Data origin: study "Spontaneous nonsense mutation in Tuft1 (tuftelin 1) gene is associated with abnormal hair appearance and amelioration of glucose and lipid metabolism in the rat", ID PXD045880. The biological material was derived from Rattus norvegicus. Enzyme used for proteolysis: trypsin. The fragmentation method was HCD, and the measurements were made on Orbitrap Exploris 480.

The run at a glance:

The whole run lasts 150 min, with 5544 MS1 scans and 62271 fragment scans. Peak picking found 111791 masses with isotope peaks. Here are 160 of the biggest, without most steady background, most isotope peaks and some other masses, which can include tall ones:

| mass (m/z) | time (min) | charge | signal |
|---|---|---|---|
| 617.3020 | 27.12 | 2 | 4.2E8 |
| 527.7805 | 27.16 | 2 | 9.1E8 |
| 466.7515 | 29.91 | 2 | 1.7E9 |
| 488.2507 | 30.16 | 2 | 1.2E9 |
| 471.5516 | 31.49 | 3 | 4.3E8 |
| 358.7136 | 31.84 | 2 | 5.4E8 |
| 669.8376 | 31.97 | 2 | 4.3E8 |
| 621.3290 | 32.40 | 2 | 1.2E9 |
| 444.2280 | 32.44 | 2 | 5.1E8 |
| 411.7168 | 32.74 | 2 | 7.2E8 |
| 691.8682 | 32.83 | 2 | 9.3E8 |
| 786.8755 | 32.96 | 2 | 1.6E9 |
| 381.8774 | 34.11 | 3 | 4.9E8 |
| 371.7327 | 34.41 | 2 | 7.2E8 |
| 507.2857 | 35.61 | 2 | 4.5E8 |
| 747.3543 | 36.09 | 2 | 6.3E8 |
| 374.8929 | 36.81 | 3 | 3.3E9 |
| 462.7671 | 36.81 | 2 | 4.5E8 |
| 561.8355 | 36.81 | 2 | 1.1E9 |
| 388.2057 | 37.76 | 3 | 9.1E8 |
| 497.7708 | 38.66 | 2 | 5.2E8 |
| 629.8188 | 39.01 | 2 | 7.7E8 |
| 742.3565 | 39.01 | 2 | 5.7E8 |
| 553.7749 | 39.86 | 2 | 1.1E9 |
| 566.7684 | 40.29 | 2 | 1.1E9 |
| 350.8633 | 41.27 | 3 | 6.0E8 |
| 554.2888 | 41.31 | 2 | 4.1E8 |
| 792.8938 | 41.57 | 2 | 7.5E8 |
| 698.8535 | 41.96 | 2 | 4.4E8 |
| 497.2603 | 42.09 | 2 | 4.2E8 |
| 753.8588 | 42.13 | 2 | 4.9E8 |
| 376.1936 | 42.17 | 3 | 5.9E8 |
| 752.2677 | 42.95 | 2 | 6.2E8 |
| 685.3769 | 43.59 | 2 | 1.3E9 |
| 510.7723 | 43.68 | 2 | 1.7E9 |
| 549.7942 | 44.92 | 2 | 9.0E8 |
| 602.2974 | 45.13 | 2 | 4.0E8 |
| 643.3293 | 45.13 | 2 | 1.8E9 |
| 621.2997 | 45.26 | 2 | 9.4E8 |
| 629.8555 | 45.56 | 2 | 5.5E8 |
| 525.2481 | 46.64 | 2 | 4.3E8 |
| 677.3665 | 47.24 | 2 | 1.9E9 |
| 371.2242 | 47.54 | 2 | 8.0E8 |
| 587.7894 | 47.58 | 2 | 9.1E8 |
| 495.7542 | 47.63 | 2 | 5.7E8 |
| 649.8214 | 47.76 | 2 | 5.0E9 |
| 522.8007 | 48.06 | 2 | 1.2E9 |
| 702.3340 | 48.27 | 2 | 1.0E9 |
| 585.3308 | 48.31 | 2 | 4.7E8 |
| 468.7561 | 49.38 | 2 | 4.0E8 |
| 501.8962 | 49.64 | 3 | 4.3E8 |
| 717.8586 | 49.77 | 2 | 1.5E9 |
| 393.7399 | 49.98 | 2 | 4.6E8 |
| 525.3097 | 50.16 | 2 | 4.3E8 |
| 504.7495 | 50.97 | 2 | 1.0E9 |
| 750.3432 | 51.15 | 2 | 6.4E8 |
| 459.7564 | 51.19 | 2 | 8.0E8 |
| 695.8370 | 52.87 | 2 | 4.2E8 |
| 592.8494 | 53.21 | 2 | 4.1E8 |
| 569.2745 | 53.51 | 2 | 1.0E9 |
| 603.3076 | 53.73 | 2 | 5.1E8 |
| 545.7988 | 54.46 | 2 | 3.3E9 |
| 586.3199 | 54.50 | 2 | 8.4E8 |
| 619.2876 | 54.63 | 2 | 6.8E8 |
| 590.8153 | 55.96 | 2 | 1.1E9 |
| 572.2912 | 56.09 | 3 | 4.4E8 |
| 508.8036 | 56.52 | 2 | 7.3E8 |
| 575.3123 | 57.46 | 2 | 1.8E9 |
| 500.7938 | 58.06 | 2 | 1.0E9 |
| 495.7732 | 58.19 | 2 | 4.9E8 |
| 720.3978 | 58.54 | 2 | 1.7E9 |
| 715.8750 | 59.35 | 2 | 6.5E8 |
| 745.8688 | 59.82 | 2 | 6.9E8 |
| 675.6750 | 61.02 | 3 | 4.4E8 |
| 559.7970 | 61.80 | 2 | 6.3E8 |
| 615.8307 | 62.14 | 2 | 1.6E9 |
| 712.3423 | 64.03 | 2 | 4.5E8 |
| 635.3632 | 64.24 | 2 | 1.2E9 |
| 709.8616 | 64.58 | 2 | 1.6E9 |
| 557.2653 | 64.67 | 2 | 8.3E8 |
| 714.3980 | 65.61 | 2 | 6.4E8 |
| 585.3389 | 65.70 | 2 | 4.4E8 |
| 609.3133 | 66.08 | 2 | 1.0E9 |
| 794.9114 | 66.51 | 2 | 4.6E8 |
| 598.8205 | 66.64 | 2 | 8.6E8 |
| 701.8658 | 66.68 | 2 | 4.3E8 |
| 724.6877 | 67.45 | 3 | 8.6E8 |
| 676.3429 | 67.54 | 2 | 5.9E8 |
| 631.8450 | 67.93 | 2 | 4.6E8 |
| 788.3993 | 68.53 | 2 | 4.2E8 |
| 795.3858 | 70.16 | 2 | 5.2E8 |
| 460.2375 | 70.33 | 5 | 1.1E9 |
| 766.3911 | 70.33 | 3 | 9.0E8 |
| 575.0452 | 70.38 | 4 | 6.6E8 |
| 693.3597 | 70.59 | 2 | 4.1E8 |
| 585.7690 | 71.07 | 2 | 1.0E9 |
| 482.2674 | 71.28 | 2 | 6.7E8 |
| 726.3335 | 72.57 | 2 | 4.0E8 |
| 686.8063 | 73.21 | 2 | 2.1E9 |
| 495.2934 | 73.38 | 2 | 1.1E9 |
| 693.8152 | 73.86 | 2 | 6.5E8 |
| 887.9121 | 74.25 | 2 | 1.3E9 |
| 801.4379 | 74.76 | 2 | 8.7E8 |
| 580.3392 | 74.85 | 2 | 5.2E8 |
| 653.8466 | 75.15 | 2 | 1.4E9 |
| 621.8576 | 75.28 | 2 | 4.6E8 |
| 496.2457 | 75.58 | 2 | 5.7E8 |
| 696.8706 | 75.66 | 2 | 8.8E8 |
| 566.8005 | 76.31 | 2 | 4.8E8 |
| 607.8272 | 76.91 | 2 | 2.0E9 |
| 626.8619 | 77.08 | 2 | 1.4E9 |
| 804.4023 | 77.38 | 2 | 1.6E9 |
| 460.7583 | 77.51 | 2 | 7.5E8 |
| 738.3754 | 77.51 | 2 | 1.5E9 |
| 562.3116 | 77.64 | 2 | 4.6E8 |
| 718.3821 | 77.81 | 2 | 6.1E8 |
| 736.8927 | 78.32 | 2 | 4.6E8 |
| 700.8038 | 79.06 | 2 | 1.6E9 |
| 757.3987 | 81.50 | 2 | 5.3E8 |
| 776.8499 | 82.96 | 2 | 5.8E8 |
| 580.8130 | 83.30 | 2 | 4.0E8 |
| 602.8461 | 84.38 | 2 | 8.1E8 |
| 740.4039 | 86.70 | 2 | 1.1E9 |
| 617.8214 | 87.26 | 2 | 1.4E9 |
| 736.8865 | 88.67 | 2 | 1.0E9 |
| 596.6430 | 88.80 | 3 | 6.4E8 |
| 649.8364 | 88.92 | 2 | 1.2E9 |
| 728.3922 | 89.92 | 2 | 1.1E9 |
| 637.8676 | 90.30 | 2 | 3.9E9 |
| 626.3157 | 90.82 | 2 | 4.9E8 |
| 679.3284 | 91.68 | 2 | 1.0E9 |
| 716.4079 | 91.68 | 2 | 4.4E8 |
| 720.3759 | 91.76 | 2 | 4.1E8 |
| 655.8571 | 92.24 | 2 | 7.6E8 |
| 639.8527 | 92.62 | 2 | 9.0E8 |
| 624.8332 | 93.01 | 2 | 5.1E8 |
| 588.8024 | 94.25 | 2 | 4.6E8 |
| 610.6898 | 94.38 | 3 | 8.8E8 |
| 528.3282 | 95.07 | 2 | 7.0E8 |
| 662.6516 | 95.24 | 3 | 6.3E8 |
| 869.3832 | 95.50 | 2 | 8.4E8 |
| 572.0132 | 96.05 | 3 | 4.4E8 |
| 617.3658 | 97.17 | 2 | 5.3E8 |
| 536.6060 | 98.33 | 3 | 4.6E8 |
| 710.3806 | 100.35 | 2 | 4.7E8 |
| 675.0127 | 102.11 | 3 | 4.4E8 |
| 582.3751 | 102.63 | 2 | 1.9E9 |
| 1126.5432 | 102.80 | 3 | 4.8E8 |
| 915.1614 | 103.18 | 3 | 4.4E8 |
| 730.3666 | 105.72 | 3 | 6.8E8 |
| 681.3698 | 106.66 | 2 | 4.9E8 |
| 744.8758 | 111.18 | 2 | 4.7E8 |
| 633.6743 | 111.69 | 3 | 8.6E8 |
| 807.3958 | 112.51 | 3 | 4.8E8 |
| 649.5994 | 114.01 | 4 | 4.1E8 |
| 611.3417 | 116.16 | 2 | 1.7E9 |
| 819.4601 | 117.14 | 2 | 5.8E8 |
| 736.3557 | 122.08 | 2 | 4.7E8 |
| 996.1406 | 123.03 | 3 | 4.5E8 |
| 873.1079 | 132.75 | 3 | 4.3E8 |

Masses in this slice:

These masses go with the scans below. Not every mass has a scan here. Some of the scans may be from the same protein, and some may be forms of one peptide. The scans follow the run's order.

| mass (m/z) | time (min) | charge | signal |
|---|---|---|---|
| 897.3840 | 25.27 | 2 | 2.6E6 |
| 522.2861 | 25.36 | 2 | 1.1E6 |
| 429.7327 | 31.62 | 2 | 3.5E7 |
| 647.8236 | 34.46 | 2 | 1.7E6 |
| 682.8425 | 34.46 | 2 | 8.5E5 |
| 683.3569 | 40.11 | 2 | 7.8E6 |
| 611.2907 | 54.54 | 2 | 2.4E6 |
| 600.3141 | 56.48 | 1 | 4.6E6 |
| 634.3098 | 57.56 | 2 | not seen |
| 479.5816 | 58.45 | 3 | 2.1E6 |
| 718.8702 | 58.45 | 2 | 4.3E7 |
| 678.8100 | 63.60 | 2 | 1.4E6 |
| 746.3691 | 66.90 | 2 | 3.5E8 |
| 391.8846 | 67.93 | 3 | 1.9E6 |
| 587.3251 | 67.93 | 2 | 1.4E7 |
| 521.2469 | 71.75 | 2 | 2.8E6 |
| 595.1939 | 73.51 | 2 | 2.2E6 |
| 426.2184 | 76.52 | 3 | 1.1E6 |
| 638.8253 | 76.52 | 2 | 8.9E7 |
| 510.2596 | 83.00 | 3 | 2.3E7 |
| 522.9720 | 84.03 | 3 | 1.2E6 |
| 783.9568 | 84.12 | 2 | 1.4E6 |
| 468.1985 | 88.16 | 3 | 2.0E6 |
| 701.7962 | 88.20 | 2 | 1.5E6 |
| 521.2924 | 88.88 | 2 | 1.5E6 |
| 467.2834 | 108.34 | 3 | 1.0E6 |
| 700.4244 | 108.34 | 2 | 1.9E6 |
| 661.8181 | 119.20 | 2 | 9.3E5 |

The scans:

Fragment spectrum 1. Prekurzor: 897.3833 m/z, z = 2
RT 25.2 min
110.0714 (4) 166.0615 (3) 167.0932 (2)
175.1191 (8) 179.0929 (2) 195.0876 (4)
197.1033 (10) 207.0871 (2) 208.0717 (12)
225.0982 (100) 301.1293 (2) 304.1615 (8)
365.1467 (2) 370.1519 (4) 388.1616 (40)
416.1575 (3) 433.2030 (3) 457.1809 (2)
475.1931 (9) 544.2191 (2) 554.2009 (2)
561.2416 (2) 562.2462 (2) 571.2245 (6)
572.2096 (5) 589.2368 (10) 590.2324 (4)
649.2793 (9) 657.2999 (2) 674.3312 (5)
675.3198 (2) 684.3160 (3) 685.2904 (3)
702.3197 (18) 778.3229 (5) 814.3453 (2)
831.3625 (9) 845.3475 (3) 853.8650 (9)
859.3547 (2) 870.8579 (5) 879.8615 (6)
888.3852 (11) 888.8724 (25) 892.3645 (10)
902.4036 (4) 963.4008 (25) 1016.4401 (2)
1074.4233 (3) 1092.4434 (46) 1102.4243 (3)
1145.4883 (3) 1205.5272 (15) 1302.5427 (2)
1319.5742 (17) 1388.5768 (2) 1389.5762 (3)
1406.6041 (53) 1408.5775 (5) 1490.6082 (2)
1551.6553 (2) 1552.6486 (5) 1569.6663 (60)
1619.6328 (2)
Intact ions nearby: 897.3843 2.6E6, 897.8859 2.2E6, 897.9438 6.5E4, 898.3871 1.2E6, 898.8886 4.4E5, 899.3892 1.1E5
Proposed sequence: SHYSNIEANESEEER
Reliability: 99%
From: Calpain small subunit 1 (Capns1, Q64537)
Identified fragments: y1 at 175.1191, y2 at 304.1615, y3 at 433.2030, y4 at 562.2462, y5 at 649.2793, y6 at 778.3229, y7 at 892.3645, y8 at 963.4008, y9 at 1092.4434, y10 at 1205.5272, y11 at 1319.5742, y12 at 1406.6041, y13 at 1569.6663, y14^2+ at 853.8650, b2 at 225.0982, b3 at 388.1616, b4 at 475.1931, b5 at 589.2368, b6 at 702.3197, b7 at 831.3625, b8 at 902.4036, b9 at 1016.4401, b10 at 1145.4883, b13 at 1490.6082, b14 at 1619.6328, y9-H2O at 1074.4233, y11-NH3 at 1302.5427, y12-NH3 at 1389.5762, y13-H2O at 1551.6553, y13-NH3 at 1552.6486, y14-NH3^2+ at 845.3475, b2-H2O at 207.0871, b3-H2O at 370.1519, b4-H2O at 457.1809, b5-H2O at 571.2245, b5-NH3 at 572.2096, b6-H2O at 684.3160, b6-NH3 at 685.2904, a2 at 197.1033, a5 at 561.2416, prec-H2O^2+ at 888.3852, prec-NH3^2+ at 888.8724, int HY at 301.1293, int YSN at 365.1467, immonium H at 110.0714

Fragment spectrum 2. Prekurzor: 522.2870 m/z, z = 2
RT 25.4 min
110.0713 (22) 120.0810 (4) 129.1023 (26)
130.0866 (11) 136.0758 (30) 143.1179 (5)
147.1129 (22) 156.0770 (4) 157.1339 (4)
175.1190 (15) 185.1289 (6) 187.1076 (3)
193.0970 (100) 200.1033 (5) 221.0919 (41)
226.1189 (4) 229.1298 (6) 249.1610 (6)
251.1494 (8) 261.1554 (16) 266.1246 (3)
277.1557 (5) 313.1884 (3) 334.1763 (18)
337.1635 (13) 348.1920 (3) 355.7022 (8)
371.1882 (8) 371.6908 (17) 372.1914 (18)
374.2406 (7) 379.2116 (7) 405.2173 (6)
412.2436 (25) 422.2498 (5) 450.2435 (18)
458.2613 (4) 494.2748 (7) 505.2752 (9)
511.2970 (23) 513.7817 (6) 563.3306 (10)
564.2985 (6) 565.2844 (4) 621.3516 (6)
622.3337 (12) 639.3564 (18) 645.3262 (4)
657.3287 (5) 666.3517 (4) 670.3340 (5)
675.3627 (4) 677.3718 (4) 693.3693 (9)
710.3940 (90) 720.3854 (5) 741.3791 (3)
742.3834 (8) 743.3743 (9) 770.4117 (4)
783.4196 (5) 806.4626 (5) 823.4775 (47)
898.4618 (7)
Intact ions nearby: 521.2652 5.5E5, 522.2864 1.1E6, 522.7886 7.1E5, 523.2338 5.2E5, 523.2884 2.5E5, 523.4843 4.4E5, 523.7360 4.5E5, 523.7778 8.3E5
Proposed sequence: GYIAQHLNK
Reliability: 99%
From: Arginine-hydroxylase NDUFAF5, mitochondrial (Ndufaf5, B2GV71)
Identified fragments: y1 at 147.1129, y2 at 261.1554, y3 at 374.2406, y4 at 511.2970, y5 at 639.3564, y6 at 710.3940, y6^2+ at 355.7022, y7 at 823.4775, y7^2+ at 412.2436, b2 at 221.0919, b3 at 334.1763, b4 at 405.2173, b6 at 670.3340, b7 at 783.4196, y1-H2O at 129.1023, y1-NH3 at 130.0866, y4-NH3 at 494.2748, y5-NH3 at 622.3337, y6-NH3 at 693.3693, a2 at 193.0970, int IA-CO at 157.1339, int IA at 185.1289, int AQ at 200.1033, int YI-CO at 249.1610, int HL at 251.1494, int QH at 266.1246, int YI at 277.1557, int IAQ at 313.1884, int AQH at 337.1635, int YIA at 348.1920, int QHL at 379.2116, int IAQH at 450.2435, immonium H at 110.0713, immonium Y at 136.0758

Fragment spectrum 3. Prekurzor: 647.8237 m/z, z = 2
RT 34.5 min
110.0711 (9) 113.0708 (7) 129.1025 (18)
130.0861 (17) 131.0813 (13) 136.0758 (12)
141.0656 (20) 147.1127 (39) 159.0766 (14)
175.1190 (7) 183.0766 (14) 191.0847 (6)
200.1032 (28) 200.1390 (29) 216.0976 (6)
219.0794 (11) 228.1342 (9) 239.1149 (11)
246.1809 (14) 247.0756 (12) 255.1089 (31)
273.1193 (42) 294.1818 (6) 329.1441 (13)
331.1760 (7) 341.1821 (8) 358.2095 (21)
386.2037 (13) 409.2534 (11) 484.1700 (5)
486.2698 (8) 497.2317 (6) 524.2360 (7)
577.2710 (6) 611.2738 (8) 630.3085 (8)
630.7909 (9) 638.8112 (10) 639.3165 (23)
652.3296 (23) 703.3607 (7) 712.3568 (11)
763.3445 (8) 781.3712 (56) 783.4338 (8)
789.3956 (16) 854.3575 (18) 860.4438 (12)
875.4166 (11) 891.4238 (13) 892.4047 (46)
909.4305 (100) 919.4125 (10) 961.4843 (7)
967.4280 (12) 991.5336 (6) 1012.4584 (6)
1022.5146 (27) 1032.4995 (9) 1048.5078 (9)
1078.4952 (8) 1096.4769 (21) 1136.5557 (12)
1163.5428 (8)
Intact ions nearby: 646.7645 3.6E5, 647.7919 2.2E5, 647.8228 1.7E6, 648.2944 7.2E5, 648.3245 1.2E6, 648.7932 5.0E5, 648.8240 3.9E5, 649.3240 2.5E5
Proposed sequence: GTNIQENEYVK
Reliability: 90%
From: Protein pelota homolog (Pelo, Q5XIP1)
Identified fragments: y1 at 147.1127, y2 at 246.1809, y5 at 652.3296, y6 at 781.3712, y7 at 909.4305, y8 at 1022.5146, y9 at 1136.5557, b2 at 159.0766, b3 at 273.1193, b4 at 386.2037, y1-H2O at 129.1025, y1-NH3 at 130.0861, y7-H2O at 891.4238, y7-NH3 at 892.4047, b2-H2O at 141.0656, b3-H2O at 255.1089, b5-NH3 at 497.2317, a2 at 131.0813, a4 at 358.2095, prec-H2O^2+ at 638.8112, int NI-CO at 200.1390, int TN at 216.0976, int NI at 228.1342, immonium Y at 136.0758

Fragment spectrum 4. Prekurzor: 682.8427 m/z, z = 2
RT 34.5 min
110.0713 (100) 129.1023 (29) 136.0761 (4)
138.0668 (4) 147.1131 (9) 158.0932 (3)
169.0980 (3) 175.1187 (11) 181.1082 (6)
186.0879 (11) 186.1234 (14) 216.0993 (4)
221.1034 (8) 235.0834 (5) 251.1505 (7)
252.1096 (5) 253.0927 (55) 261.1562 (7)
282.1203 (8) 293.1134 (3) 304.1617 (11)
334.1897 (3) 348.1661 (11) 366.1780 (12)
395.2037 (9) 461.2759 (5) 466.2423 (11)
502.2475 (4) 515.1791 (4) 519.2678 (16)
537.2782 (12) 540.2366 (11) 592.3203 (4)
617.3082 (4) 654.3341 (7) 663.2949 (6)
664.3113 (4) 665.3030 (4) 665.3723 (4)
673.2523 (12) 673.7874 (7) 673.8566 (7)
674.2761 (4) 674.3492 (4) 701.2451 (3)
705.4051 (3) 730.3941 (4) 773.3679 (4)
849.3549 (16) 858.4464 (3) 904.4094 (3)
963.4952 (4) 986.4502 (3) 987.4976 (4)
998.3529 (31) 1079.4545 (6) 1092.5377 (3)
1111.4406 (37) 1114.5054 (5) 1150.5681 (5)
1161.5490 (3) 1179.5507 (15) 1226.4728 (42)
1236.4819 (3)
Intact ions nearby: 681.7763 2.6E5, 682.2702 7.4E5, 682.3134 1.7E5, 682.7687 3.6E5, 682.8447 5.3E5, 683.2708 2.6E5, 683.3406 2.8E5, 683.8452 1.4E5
Proposed sequence: GKSEEEIMSINK
Reliability: 90%
From: Carboxylic ester hydrolase (Ces2h, Q32Q55)
Identified fragments: y1 at 147.1131, y2 at 261.1562, y4 at 461.2759, y5 at 592.3203, y6 at 705.4051, y8 at 963.4952, y9 at 1092.5377, y10 at 1179.5507, y11^2+ at 654.3341, b2 at 186.1234, b7 at 773.3679, b8 at 904.4094, y1-H2O at 129.1023, y10-H2O at 1161.5490, b2-NH3 at 169.0980

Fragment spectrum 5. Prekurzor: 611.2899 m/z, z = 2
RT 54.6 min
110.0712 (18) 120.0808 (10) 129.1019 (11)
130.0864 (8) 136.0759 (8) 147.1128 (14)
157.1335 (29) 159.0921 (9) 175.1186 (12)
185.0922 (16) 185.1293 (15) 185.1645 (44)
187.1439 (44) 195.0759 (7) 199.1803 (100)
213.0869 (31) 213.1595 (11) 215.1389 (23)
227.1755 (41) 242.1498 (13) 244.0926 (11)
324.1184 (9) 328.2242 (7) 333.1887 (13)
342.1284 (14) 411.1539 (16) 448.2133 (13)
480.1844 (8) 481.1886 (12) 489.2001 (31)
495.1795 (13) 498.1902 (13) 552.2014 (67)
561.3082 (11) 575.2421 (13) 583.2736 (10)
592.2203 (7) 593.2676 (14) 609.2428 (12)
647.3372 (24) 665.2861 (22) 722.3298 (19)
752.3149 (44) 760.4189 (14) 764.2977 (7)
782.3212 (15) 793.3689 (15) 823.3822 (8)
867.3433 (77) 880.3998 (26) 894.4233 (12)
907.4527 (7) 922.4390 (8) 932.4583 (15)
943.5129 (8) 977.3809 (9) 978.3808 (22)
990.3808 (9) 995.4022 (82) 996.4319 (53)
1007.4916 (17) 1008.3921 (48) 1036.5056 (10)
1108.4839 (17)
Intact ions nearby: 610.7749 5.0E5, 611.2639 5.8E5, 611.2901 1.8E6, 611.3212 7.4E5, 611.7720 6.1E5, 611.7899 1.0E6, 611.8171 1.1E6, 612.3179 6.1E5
Proposed sequence: ILQDSLGGNC[+45.9877]R
Reliability: 99%
From: Kinesin-1 heavy chain (Kif5b, Q2PQA9) (or a close relative)
Identified fragments: y1 at 175.1186, y2 at 324.1184, y4 at 495.1795, y5 at 552.2014, y6 at 665.2861, y7 at 752.3149, y8 at 867.3433, y9 at 995.4022, y10 at 1108.4839, b2 at 227.1755, y9-NH3 at 978.3808, y9-H2O^2+ at 489.2001, a2 at 199.1803, int LQ at 242.1498, int QD at 244.0926

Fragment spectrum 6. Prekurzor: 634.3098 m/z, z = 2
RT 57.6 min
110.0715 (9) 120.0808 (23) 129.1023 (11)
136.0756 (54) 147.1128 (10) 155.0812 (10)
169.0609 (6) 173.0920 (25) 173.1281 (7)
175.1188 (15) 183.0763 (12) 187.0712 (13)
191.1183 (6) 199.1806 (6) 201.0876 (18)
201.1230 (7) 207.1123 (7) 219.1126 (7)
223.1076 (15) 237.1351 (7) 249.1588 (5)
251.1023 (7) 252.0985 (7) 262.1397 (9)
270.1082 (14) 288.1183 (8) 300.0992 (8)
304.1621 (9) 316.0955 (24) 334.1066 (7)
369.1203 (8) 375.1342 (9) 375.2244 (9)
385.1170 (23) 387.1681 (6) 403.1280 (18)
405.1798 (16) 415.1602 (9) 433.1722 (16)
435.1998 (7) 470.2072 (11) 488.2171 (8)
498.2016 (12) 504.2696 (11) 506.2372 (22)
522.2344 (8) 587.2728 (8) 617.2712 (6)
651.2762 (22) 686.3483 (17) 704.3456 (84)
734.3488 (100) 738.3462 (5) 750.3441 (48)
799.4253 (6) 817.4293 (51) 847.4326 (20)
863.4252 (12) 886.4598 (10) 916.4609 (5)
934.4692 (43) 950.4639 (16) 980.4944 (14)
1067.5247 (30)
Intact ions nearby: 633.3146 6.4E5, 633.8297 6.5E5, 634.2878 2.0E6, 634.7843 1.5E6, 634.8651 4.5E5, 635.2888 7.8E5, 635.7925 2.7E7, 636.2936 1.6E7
Proposed sequence: EASYIAEELDK
Reliability: 99%
From: Kinesin family member 13B (Kif13b, A0ABK0LK29)
Identified fragments: y1 at 147.1128, y2 at 262.1397, y3 at 375.2244, y4 at 504.2696, y6 at 704.3456, y7 at 817.4293, y8 at 980.4944, y9 at 1067.5247, b2 at 201.0876, b3 at 288.1183, y1-H2O at 129.1023, y7-H2O at 799.4253, b2-H2O at 183.0763, b3-H2O at 270.1082, b4-H2O at 433.1722, a2 at 173.0920, immonium Y at 136.0756
Another precursor seems to contribute: EGMSIVEAM[+15.9949]ER (2+), giving y1 at 175.1188, b2 at 187.0712, y2 at 304.1621, y4 at 522.2344, y5 at 651.2762, y6 at 750.3441, y7 at 863.4252, y8 at 950.4639

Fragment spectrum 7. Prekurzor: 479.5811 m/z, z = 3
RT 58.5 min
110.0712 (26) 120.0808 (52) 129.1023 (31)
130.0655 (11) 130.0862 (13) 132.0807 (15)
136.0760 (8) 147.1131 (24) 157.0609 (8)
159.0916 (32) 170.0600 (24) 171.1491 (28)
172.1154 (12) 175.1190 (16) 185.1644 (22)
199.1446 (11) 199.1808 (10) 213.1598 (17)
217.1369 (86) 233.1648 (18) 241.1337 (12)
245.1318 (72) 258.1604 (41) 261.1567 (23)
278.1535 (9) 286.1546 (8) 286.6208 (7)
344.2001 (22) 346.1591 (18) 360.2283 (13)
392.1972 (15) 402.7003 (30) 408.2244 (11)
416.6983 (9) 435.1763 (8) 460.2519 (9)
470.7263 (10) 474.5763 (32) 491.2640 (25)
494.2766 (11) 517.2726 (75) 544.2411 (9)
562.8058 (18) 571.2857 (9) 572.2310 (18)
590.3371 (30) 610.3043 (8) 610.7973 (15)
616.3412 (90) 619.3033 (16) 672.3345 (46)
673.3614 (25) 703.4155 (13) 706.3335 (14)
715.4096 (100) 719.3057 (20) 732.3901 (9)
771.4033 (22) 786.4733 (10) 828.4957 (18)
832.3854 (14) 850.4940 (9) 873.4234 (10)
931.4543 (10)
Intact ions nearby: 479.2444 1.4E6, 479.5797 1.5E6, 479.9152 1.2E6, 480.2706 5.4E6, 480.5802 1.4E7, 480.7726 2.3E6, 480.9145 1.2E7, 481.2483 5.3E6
Proposed sequence: IVFLEESSQQEK
Reliability: 90%
From: Guanine deaminase (Gda, Q9WTT6)
Identified fragments: y1 at 147.1131, y5 at 619.3033, y6 at 706.3335, b2 at 213.1598, b3 at 360.2283, y1-H2O at 129.1023, y1-NH3 at 130.0862, a2 at 185.1644, immonium F at 120.0808

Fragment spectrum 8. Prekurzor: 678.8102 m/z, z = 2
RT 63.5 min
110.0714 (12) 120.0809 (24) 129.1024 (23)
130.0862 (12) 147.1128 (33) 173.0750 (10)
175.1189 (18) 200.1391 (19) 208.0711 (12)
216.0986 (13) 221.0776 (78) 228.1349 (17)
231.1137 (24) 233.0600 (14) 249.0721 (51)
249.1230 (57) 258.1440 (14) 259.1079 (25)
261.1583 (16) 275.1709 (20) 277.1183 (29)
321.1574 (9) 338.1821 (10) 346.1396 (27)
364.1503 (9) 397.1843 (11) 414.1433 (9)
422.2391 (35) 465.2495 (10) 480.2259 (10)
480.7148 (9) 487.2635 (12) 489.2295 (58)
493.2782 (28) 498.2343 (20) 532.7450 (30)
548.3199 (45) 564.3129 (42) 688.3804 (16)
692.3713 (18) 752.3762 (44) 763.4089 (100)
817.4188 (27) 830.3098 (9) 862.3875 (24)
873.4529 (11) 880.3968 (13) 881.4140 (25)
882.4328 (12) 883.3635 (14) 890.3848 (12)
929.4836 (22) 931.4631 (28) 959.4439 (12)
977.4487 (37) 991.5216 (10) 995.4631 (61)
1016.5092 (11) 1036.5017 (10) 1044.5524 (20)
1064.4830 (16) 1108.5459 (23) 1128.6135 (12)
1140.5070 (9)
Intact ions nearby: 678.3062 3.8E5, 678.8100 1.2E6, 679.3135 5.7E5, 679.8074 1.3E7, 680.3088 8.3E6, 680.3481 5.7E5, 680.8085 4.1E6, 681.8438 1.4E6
Proposed sequence: C[+45.9877]VLNEGM[+15.9949]PIYR
Reliability: 99%
From: DnaJ homolog subfamily A member 1 (Dnaja1, P63036)
Identified fragments: y1 at 175.1189, y2 at 338.1821, y4 at 548.3199, y6 at 752.3762, y7 at 881.4140, y8 at 995.4631, y8^2+ at 498.2343, y9 at 1108.5459, b2 at 249.0721, y2-NH3 at 321.1574, y6-CH4SO at 688.3804, y7-CH4SO at 817.4188, y8-CH4SO at 931.4631, y8-H2O at 977.4487, y8-H2O^2+ at 489.2295, y9-CH4SO at 1044.5524, a2 at 221.0776

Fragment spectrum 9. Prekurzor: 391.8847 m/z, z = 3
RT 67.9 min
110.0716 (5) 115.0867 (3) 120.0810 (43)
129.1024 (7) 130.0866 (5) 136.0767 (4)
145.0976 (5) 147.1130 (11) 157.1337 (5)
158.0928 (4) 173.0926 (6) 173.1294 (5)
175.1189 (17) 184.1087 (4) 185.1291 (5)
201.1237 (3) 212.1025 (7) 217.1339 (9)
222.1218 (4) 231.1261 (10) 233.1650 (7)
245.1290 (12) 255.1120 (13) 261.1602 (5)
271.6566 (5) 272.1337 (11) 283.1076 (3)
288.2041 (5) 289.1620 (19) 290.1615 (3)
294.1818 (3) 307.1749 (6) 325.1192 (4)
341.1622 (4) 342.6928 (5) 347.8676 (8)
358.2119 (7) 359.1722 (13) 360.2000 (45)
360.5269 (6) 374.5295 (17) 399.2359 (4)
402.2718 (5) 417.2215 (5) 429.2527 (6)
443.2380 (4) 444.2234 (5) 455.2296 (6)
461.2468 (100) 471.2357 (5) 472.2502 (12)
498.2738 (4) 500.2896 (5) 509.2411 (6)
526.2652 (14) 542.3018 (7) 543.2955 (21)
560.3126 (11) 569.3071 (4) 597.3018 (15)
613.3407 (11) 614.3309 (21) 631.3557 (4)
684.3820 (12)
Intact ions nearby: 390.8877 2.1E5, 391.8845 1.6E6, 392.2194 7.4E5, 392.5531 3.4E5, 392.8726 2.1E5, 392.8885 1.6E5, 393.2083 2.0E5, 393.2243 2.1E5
Proposed sequence: NPFLAAVTANR
Reliability: 99%
From: NADPH--cytochrome P450 reductase (Por, P00388)
Identified fragments: y1 at 175.1189, y2 at 289.1620, y3 at 360.2000, y4 at 461.2468, y4^2+ at 231.1261, y5 at 560.3126, y6 at 631.3557, b2 at 212.1025, b3 at 359.1722, b4 at 472.2502, b5 at 543.2955, b6 at 614.3309, y1-NH3 at 158.0928, y2-NH3 at 272.1337, y4-H2O at 443.2380, y4-NH3 at 444.2234, y4-H2O^2+ at 222.1218, y5-H2O at 542.3018, y5-H2O^2+ at 271.6566, y6-H2O at 613.3407, y6-H2O^2+ at 307.1749, y7-H2O at 684.3820, y7-H2O^2+ at 342.6928, y8-H2O^2+ at 399.2359, b3-H2O at 341.1622, b4-NH3 at 455.2296, b5-NH3 at 526.2652, b6-NH3 at 597.3018, a2 at 184.1087, int TA-CO at 145.0976, int LA-CO at 157.1337, int TA at 173.0926, int VT-CO at 173.1294, int LA at 185.1291, int VT at 201.1237, int PF-CO at 217.1339, int FL-CO at 233.1650, int PF at 245.1290, int FL at 261.1602, int PFL at 358.2119, int PFLA at 429.2527, int PFLAA at 500.2896, immonium F at 120.0810

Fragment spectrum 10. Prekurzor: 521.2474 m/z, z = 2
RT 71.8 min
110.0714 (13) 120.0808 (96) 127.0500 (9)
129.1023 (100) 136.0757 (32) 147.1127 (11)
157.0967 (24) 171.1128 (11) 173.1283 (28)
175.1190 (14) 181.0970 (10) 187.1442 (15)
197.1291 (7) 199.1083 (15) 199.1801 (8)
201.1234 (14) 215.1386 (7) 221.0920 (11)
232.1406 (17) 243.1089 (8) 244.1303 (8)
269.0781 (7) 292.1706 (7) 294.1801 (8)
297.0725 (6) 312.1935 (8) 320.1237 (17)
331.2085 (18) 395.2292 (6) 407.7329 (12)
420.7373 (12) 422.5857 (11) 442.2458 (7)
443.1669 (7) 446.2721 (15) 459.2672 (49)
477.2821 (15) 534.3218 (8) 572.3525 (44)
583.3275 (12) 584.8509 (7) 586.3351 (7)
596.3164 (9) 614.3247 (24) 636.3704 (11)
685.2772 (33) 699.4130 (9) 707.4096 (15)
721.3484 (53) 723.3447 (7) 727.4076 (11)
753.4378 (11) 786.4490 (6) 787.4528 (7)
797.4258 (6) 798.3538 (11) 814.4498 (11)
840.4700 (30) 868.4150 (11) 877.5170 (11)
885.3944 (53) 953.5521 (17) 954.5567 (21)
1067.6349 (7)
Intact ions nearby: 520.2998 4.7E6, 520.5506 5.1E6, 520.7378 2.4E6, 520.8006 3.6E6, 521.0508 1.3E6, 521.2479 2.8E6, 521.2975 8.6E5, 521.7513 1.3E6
Proposed sequence: GVSINQFC[+45.9877]K
Reliability: 90%
From: Large ribosomal subunit protein uL11m (Mrpl11, A6HZ10)
Identified fragments: y1 at 147.1127, y5 at 685.2772, y7 at 885.3944, b2 at 157.0967, b3 at 244.1303, a2 at 129.1023, immonium F at 120.0808

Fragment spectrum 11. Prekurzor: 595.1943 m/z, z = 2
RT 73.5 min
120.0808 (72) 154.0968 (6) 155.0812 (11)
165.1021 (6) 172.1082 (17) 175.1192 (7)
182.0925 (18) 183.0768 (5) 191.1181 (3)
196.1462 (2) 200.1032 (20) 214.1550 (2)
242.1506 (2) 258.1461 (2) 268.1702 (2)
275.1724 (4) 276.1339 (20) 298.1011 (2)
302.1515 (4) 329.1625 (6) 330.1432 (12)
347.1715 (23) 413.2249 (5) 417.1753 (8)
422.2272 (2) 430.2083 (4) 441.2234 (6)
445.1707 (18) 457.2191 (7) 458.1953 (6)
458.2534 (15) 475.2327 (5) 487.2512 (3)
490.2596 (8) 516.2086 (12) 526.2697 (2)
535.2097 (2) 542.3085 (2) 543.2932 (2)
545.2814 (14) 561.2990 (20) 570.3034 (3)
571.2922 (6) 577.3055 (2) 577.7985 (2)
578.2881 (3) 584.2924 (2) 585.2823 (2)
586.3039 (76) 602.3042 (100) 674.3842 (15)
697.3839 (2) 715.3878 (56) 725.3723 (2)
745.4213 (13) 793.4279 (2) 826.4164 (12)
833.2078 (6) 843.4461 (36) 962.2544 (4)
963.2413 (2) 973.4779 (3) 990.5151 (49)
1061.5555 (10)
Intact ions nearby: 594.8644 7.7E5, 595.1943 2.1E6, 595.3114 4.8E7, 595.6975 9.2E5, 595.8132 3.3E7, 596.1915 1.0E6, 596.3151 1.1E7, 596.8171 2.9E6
Proposed sequence: GAVEC[+45.9877]C[+45.9877]PNC[+45.9877]R
Reliability: 90%
From: DnaJ homolog subfamily A member 1 (Dnaja1, P63036)
Identified fragments: y1 at 175.1192, y4 at 535.2097, y6 at 833.2078, y7 at 962.2544
Another precursor seems to contribute: QAFQIGSPWR (2+), giving b2 at 200.1032, b3 at 347.1715, y3 at 458.2534, b4 at 475.2327, y4 at 545.2814, y5 at 602.3042, y6 at 715.3878, y7 at 843.4461, y8 at 990.5151, y9 at 1061.5555

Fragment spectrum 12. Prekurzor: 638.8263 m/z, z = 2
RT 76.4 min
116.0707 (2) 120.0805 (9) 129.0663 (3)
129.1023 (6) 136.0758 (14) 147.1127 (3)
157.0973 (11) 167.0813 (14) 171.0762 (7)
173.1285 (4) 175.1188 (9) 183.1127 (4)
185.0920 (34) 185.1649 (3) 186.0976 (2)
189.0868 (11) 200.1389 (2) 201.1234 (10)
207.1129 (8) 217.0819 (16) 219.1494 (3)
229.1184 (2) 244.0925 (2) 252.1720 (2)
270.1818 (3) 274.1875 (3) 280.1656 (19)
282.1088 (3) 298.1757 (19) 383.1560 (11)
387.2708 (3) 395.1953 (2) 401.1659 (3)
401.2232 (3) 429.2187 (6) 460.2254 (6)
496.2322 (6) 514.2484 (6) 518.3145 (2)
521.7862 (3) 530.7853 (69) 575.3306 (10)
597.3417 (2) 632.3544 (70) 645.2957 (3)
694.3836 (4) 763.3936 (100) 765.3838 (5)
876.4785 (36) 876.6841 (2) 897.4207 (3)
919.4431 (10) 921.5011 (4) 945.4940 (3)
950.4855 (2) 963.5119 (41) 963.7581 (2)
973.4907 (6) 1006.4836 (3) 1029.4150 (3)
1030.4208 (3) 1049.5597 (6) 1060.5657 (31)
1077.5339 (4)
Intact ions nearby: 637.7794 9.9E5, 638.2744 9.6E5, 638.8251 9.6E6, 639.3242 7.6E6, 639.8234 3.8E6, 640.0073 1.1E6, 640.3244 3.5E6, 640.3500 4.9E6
Proposed sequence: TDPSIMGGMIVR
Reliability: 99%
From: ATP synthase peripheral stalk subunit OSCP, mitochondrial (Atp5po, Q06647)
Identified fragments: y1 at 175.1188, y2 at 274.1875, y3 at 387.2708, y4 at 518.3145, y5 at 575.3306, y6 at 632.3544, y7 at 763.3936, y8 at 876.4785, y9 at 963.5119, y10 at 1060.5657, y10^2+ at 530.7853, b2 at 217.0819, b4 at 401.1659, b5 at 514.2484, b6 at 645.2957, y9-H2O at 945.4940, b4-H2O at 383.1560, a2 at 189.0868, int PS-CO at 157.0973, int PS-H2O at 167.0813, int SI-CO at 173.1285, int SI-H2O at 183.1127, int PS at 185.0920, int SI at 201.1234, int PSI-H2O at 280.1656, int PSI at 298.1757, int GMIV at 401.2232, int PSIM at 429.2187, int PS isotope at 186.0976

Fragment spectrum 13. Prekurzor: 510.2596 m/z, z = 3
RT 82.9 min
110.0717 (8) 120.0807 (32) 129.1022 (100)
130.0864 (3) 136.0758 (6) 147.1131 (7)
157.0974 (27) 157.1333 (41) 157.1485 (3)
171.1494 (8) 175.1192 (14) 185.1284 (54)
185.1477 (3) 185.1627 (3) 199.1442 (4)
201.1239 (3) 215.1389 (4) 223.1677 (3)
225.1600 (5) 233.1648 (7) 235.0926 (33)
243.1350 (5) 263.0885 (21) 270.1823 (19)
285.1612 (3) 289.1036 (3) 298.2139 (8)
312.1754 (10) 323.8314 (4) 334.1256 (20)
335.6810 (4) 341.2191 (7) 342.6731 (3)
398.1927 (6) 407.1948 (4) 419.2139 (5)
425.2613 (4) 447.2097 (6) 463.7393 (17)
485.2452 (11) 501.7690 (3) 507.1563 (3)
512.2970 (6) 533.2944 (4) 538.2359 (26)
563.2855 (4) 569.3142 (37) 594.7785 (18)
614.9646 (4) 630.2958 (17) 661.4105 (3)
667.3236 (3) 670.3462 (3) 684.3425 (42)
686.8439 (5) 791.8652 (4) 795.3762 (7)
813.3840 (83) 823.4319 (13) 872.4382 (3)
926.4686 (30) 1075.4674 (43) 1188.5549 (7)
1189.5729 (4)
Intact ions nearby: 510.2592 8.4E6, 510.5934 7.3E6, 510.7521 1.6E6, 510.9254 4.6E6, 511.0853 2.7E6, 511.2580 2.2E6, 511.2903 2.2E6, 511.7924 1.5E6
Proposed sequence: GVIALC[+45.9877]IEDGSIHR
Reliability: 99%
From: Succinate dehydrogenase [ubiquinone] flavoprotein subunit, mitochondrial (Sdha, Q920L2)
Identified fragments: y1 at 175.1192, y2 at 312.1754, y3 at 425.2613, y4 at 512.2970, y5 at 569.3142, y5^2+ at 285.1612, y6 at 684.3425, y6^2+ at 342.6731, y7 at 813.3840, y7^2+ at 407.1948, y8 at 926.4686, y8^2+ at 463.7393, y9 at 1075.4674, y9^2+ at 538.2359, y10 at 1188.5549, y10^2+ at 594.7785, y11^2+ at 630.2958, y12^2+ at 686.8439, b2 at 157.0974, b3 at 270.1823, b4 at 341.2191, y6-NH3 at 667.3236, y7-H2O at 795.3762, y7-H2O^2+ at 398.1927, a2 at 129.1022, int IA-CO at 157.1333, int IA at 185.1284, int SI at 201.1239, int IE-CO at 215.1389, int LC[+45.9877]-CO at 235.0926, int IE at 243.1350, int LC[+45.9877] at 263.0885, int IAL at 298.2139, int ALC[+45.9877] at 334.1256, int IALC[+45.9877] at 447.2097, int C[+45.9877]IED at 507.1563, immonium H at 110.0717

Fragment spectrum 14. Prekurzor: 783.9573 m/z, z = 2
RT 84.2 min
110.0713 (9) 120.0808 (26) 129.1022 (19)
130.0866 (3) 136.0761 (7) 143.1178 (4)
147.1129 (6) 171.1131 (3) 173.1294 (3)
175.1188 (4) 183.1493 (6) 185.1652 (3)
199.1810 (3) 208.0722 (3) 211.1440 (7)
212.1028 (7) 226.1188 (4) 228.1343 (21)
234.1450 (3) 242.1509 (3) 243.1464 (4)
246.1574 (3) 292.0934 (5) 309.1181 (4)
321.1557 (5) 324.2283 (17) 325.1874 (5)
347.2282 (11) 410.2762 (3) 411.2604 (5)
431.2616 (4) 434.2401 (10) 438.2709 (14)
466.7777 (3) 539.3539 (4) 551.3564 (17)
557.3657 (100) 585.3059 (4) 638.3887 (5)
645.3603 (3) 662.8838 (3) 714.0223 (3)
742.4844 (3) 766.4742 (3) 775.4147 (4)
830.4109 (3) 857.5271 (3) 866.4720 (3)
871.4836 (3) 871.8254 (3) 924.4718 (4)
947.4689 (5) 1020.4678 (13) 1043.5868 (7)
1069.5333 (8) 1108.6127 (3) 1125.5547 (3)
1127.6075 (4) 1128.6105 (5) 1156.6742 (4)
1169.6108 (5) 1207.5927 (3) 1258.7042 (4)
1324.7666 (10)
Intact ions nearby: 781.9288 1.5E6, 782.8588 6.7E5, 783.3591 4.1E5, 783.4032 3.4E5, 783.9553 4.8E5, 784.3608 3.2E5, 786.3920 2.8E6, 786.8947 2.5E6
Proposed sequence: KNPALWDLGIIQAK
Reliability: 90%
From: Kinesin family member 13B (Kif13b, A0ABK0LK29)
Identified fragments: y1 at 147.1129, y7 at 742.4844, y9 at 1043.5868, y10 at 1156.6742, y12 at 1324.7666, y12^2+ at 662.8838, b2 at 243.1464, b10 at 1108.6127, y1-H2O at 129.1022, y1-NH3 at 130.0866, b2-NH3 at 226.1188

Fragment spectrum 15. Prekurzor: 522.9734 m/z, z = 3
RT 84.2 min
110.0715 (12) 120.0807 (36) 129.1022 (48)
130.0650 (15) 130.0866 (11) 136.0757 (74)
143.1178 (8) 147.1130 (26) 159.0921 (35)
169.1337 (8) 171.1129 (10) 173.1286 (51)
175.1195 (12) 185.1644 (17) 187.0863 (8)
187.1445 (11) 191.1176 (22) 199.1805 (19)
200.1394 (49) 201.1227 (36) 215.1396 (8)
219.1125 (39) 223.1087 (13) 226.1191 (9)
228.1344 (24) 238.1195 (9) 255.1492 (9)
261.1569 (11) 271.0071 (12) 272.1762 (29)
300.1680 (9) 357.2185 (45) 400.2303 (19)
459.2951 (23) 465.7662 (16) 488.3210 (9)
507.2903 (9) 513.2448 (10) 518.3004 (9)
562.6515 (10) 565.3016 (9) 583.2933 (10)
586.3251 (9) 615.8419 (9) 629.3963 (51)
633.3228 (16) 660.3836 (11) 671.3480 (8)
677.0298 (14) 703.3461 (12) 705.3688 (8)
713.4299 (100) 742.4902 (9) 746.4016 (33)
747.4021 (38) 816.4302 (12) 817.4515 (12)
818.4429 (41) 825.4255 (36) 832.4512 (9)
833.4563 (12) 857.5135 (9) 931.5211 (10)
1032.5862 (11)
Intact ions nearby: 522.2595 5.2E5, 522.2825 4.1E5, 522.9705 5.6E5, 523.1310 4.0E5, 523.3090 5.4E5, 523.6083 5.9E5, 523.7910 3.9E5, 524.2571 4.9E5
Proposed sequence: KNPALWDLGIIQAK
Reliability: 90%
From: Kinesin family member 13B (Kif13b, A0ABK0LK29)
Identified fragments: y1 at 147.1130, y4 at 459.2951, y6 at 629.3963, y7 at 742.4902, y8 at 857.5135, b7 at 825.4255, y1-H2O at 129.1022, y1-NH3 at 130.0866, y2-H2O at 200.1394, y2-NH3 at 201.1227, b2-NH3 at 226.1191, b5-NH3 at 507.2903, immonium W at 159.0921

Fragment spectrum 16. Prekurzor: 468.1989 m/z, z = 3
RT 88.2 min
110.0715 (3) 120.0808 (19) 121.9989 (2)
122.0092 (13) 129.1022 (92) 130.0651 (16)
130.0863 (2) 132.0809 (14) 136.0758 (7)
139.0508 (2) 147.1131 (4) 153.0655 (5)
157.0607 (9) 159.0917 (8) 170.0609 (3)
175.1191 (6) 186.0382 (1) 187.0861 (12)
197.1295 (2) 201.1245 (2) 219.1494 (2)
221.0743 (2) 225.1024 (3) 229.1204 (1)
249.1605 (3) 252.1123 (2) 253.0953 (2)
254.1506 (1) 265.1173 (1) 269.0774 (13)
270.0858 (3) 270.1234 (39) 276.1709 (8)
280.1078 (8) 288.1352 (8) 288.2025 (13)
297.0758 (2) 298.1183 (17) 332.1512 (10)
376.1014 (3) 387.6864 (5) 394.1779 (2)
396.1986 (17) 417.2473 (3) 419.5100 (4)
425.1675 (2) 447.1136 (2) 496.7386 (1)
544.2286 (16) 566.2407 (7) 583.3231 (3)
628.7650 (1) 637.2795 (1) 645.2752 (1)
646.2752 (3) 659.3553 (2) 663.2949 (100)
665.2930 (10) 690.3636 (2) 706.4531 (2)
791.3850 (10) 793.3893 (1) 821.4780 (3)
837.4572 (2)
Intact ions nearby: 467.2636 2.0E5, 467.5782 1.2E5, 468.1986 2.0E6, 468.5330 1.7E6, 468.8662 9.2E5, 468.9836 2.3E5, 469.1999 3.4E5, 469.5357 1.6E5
Proposed sequence: EWC[+45.9877]FKPC[+45.9877]EIR
Reliability: 99%
From: Guanine deaminase (Gda, Q9WTT6)
Identified fragments: y1 at 175.1191, y2 at 288.2025, y3 at 417.2473, y4 at 566.2407, y5 at 663.2949, y5^2+ at 332.1512, y6 at 791.3850, y6^2+ at 396.1986, y8^2+ at 544.2286, y9^2+ at 637.2795, y5-H2O at 645.2752, y5-NH3 at 646.2752, y6-NH3^2+ at 387.6864, y9-NH3^2+ at 628.7650, b2-H2O at 298.1183, b3-H2O at 447.1136, a2 at 288.1352, int FK at 276.1709, int PC[+45.9877]E at 376.1014, int C[+45.9877]FK at 425.1675, immonium F at 120.0808, immonium W at 159.0917

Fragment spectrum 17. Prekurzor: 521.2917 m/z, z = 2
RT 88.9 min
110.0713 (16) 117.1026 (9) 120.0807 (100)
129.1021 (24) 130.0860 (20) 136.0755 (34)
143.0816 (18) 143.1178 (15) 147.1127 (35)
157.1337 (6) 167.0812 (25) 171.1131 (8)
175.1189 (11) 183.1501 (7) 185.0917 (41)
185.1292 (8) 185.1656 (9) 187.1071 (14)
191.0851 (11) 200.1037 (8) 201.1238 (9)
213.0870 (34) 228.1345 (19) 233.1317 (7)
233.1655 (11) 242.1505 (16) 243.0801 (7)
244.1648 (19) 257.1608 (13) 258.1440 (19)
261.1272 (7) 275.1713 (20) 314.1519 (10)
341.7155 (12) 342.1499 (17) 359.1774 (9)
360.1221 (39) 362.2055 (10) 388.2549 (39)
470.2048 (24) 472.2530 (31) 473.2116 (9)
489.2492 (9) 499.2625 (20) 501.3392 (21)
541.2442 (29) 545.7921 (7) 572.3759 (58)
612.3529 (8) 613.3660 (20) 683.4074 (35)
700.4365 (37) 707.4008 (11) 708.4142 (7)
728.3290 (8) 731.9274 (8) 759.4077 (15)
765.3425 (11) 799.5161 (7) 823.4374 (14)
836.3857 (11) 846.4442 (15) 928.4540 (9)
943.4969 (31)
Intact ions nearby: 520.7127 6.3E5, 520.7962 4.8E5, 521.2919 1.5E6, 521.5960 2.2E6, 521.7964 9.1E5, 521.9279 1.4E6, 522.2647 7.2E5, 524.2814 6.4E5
Proposed sequence: [-17.0265]-QMVQAILQK
Reliability: 99%
From: Carboxylic ester hydrolase (Ces2h, Q32Q55)
Identified fragments: y1 at 147.1127, y2 at 275.1713, y3 at 388.2549, y4 at 501.3392, y5 at 572.3759, y6 at 700.4365, b2 at 243.0801, b3 at 342.1499, b4 at 470.2048, b5 at 541.2442, y1-H2O at 129.1021, y1-NH3 at 130.0860, y2-H2O at 257.1608, y2-NH3 at 258.1440, y6-NH3 at 683.4074, a3 at 314.1519, int MVQ at 359.1774

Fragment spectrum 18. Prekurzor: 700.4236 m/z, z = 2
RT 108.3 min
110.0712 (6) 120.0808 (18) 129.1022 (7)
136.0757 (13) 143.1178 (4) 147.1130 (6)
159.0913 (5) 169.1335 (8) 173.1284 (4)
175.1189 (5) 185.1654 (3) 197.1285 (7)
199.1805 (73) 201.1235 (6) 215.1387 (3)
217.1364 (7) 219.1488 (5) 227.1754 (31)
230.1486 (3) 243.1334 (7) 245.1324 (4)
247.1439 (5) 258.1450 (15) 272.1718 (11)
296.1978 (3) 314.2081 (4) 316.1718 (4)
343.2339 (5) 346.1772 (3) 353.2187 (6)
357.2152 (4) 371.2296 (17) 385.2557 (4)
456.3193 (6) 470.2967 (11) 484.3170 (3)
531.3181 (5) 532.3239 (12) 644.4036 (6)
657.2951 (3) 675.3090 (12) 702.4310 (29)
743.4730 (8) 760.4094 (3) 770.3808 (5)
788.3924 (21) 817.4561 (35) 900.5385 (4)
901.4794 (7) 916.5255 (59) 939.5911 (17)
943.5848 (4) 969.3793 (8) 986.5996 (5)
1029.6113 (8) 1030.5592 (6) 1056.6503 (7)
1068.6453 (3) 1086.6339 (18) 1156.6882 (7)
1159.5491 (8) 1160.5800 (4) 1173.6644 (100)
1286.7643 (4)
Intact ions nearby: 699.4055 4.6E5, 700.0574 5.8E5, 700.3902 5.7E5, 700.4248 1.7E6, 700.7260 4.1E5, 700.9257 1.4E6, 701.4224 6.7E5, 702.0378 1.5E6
Proposed sequence: IISGIVDGIFLPR
Reliability: 99%
From: Carboxylic ester hydrolase (Ces2h, Q32Q55)
Identified fragments: y1 at 175.1189, y2 at 272.1718, y3 at 385.2557, y4 at 532.3239, y6 at 702.4310, y7 at 817.4561, y8 at 916.5255, y9 at 1029.6113, y10 at 1086.6339, y11 at 1173.6644, b2 at 227.1754, b3 at 314.2081, b4 at 371.2296, b5 at 484.3170, b3-H2O at 296.1978, b4-H2O at 353.2187, a2 at 199.1805, a4 at 343.2339, a5 at 456.3193, int IS-CO at 173.1284, int IS at 201.1235, int ISG at 258.1450, int SGIV at 357.2152, immonium F at 120.0808

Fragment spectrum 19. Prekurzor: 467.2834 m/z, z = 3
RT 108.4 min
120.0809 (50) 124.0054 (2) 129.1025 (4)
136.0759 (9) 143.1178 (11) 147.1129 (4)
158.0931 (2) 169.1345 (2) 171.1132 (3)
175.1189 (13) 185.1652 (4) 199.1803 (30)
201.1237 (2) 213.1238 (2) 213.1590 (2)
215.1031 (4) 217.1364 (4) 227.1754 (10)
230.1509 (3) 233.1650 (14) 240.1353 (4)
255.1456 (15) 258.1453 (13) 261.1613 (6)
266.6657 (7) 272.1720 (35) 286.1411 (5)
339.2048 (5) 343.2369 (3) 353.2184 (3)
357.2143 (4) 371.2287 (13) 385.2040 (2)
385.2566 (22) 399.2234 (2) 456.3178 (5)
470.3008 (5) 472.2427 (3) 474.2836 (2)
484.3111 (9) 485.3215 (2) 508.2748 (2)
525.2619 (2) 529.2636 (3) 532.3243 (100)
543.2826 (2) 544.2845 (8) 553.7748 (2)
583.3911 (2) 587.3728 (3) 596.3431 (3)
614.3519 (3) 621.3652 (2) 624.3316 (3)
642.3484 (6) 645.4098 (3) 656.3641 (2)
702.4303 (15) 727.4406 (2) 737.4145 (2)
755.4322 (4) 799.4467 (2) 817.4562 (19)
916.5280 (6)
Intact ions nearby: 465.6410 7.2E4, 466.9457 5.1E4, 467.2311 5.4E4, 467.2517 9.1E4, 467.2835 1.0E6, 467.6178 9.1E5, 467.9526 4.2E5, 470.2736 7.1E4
The same neutral mass as scan 18, in a different charge state and at about the same time. Shared peaks include scan 18's b5, y1, y2, y3, y4, y6, y7 and y8.
Proposed sequence: IISGIVDGIFLPR
Reliability: 99%
From: Carboxylic ester hydrolase (Ces2h, Q32Q55)
Identified fragments: y1 at 175.1189, y2 at 272.1720, y3 at 385.2566, y4 at 532.3243, y4^2+ at 266.6657, y5 at 645.4098, y6 at 702.4303, y7 at 817.4562, y8 at 916.5280, b2 at 227.1754, b4 at 371.2287, b5 at 484.3111, b8 at 755.4322, y1-NH3 at 158.0931, y2-NH3 at 255.1456, y7-H2O at 799.4467, b4-H2O at 353.2184, b8-H2O at 737.4145, a2 at 199.1803, a4 at 343.2369, a5 at 456.3178, int GI-CO at 143.1178, int GI at 171.1132, int IV-CO at 185.1652, int IS at 201.1237, int IV at 213.1590, int VD at 215.1031, int IF-CO at 233.1650, int ISG-H2O at 240.1353, int ISG at 258.1453, int IF at 261.1613, int DGI at 286.1411, int SGIV at 357.2143, immonium F at 120.0809

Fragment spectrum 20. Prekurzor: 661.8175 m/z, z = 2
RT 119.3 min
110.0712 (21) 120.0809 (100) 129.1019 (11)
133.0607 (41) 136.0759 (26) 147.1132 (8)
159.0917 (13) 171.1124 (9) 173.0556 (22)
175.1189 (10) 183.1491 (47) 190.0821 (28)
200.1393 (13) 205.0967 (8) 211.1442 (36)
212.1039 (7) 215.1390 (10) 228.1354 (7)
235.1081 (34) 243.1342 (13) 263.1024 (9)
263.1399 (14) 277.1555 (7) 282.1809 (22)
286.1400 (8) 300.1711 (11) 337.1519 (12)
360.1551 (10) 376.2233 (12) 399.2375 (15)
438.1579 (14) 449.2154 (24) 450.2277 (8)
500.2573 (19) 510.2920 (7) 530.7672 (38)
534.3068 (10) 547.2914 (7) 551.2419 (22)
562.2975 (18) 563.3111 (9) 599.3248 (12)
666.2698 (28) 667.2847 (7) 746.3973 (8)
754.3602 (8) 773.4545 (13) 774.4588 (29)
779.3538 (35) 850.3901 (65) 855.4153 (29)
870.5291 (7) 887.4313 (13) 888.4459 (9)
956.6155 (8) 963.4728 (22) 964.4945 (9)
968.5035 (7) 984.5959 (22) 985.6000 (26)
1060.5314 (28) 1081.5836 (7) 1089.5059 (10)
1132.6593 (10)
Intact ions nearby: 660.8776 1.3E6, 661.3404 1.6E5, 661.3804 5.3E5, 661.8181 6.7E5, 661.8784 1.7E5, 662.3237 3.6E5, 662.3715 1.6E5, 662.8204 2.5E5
Proposed sequence: DFPLALDIGC[+45.9877]GR
Reliability: 99%
From: Arginine-hydroxylase NDUFAF5, mitochondrial (Ndufaf5, B2GV71)
Identified fragments: y1 at 175.1189, y4 at 438.1579, y5 at 551.2419, y6 at 666.2698, y7 at 779.3538, y8 at 850.3901, y9 at 963.4728, y10 at 1060.5314, y10^2+ at 530.7672, b2 at 263.1024, b3 at 360.1551, a2 at 235.1081, int PLA at 282.1809, int DIG at 286.1400, int PLALD at 510.2920, immonium F at 120.0809
Another precursor seems to contribute: RLDMELEMAFFVGPGNR (3+), giving y5 at 500.2573, y6 at 599.3248, y7 at 746.3973, b7 at 887.4313, y9 at 964.4945, b9 at 1089.5059

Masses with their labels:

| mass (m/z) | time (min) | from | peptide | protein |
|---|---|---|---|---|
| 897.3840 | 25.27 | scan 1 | SHYSNIEANESEEER | Capns1 |
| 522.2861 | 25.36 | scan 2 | GYIAQHLNK | Ndufaf5 |
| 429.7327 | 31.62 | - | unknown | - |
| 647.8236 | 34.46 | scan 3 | GTNIQENEYVK | Pelo |
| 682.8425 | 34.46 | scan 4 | GKSEEEIMSINK | Ces2h |
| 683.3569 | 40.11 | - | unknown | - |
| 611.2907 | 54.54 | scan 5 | ILQDSLGGNC[+45.9877]R | Kif5b (or a close relative) |
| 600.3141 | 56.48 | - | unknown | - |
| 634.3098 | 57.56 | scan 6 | EASYIAEELDK | Kif13b |
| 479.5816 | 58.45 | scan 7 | IVFLEESSQQEK | Gda |
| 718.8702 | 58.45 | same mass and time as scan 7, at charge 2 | IVFLEESSQQEK | Gda |
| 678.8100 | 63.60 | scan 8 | C[+45.9877]VLNEGM[+15.9949]PIYR | Dnaja1 |
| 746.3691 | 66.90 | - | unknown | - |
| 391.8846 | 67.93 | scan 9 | NPFLAAVTANR | Por |
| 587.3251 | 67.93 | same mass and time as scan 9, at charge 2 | NPFLAAVTANR | Por |
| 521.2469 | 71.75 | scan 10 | GVSINQFC[+45.9877]K | Mrpl11 |
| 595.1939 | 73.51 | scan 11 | GAVEC[+45.9877]C[+45.9877]PNC[+45.9877]R | Dnaja1 |
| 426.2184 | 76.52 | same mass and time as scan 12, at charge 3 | TDPSIMGGMIVR | Atp5po |
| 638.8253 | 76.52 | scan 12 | TDPSIMGGMIVR | Atp5po |
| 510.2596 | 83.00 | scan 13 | GVIALC[+45.9877]IEDGSIHR | Sdha |
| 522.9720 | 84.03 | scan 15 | KNPALWDLGIIQAK | Kif13b |
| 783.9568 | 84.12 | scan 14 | KNPALWDLGIIQAK | Kif13b |
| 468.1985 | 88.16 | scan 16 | EWC[+45.9877]FKPC[+45.9877]EIR | Gda |
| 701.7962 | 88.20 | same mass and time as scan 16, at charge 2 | EWC[+45.9877]FKPC[+45.9877]EIR | Gda |
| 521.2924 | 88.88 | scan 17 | [-17.0265]-QMVQAILQK | Ces2h |
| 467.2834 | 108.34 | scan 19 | IISGIVDGIFLPR | Ces2h |
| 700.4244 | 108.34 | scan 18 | IISGIVDGIFLPR | Ces2h |
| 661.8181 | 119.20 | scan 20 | DFPLALDIGC[+45.9877]GR | Ndufaf5 |

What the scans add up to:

- Scans 2 and 20: 2 peptides of Arginine-hydroxylase NDUFAF5, mitochondrial (Ndufaf5, B2GV71). These scans cover residues 89-109 of its 343 residues.
- Scans 4, 17, 18 and 19: 3 peptides of Carboxylic ester hydrolase (Ces2h, Q32Q55). These scans cover residues 293-304, 308-320 and 365-373 of its 558 residues.
- Scans 6, 14 and 15: 2 peptides of Kinesin family member 13B (Kif13b, A0ABK0LK29). These scans cover residues 773-783 and 1035-1048 of its 1917 residues.
- Scans 7 and 16: 2 peptides of Guanine deaminase (Gda, Q9WTT6). These scans cover residues 42-53 and 57-66 of its 454 residues.
- Scans 8 and 11: 2 peptides of DnaJ homolog subfamily A member 1 (Dnaja1, P63036). These scans cover residues 145-154 and 302-312 of its 397 residues.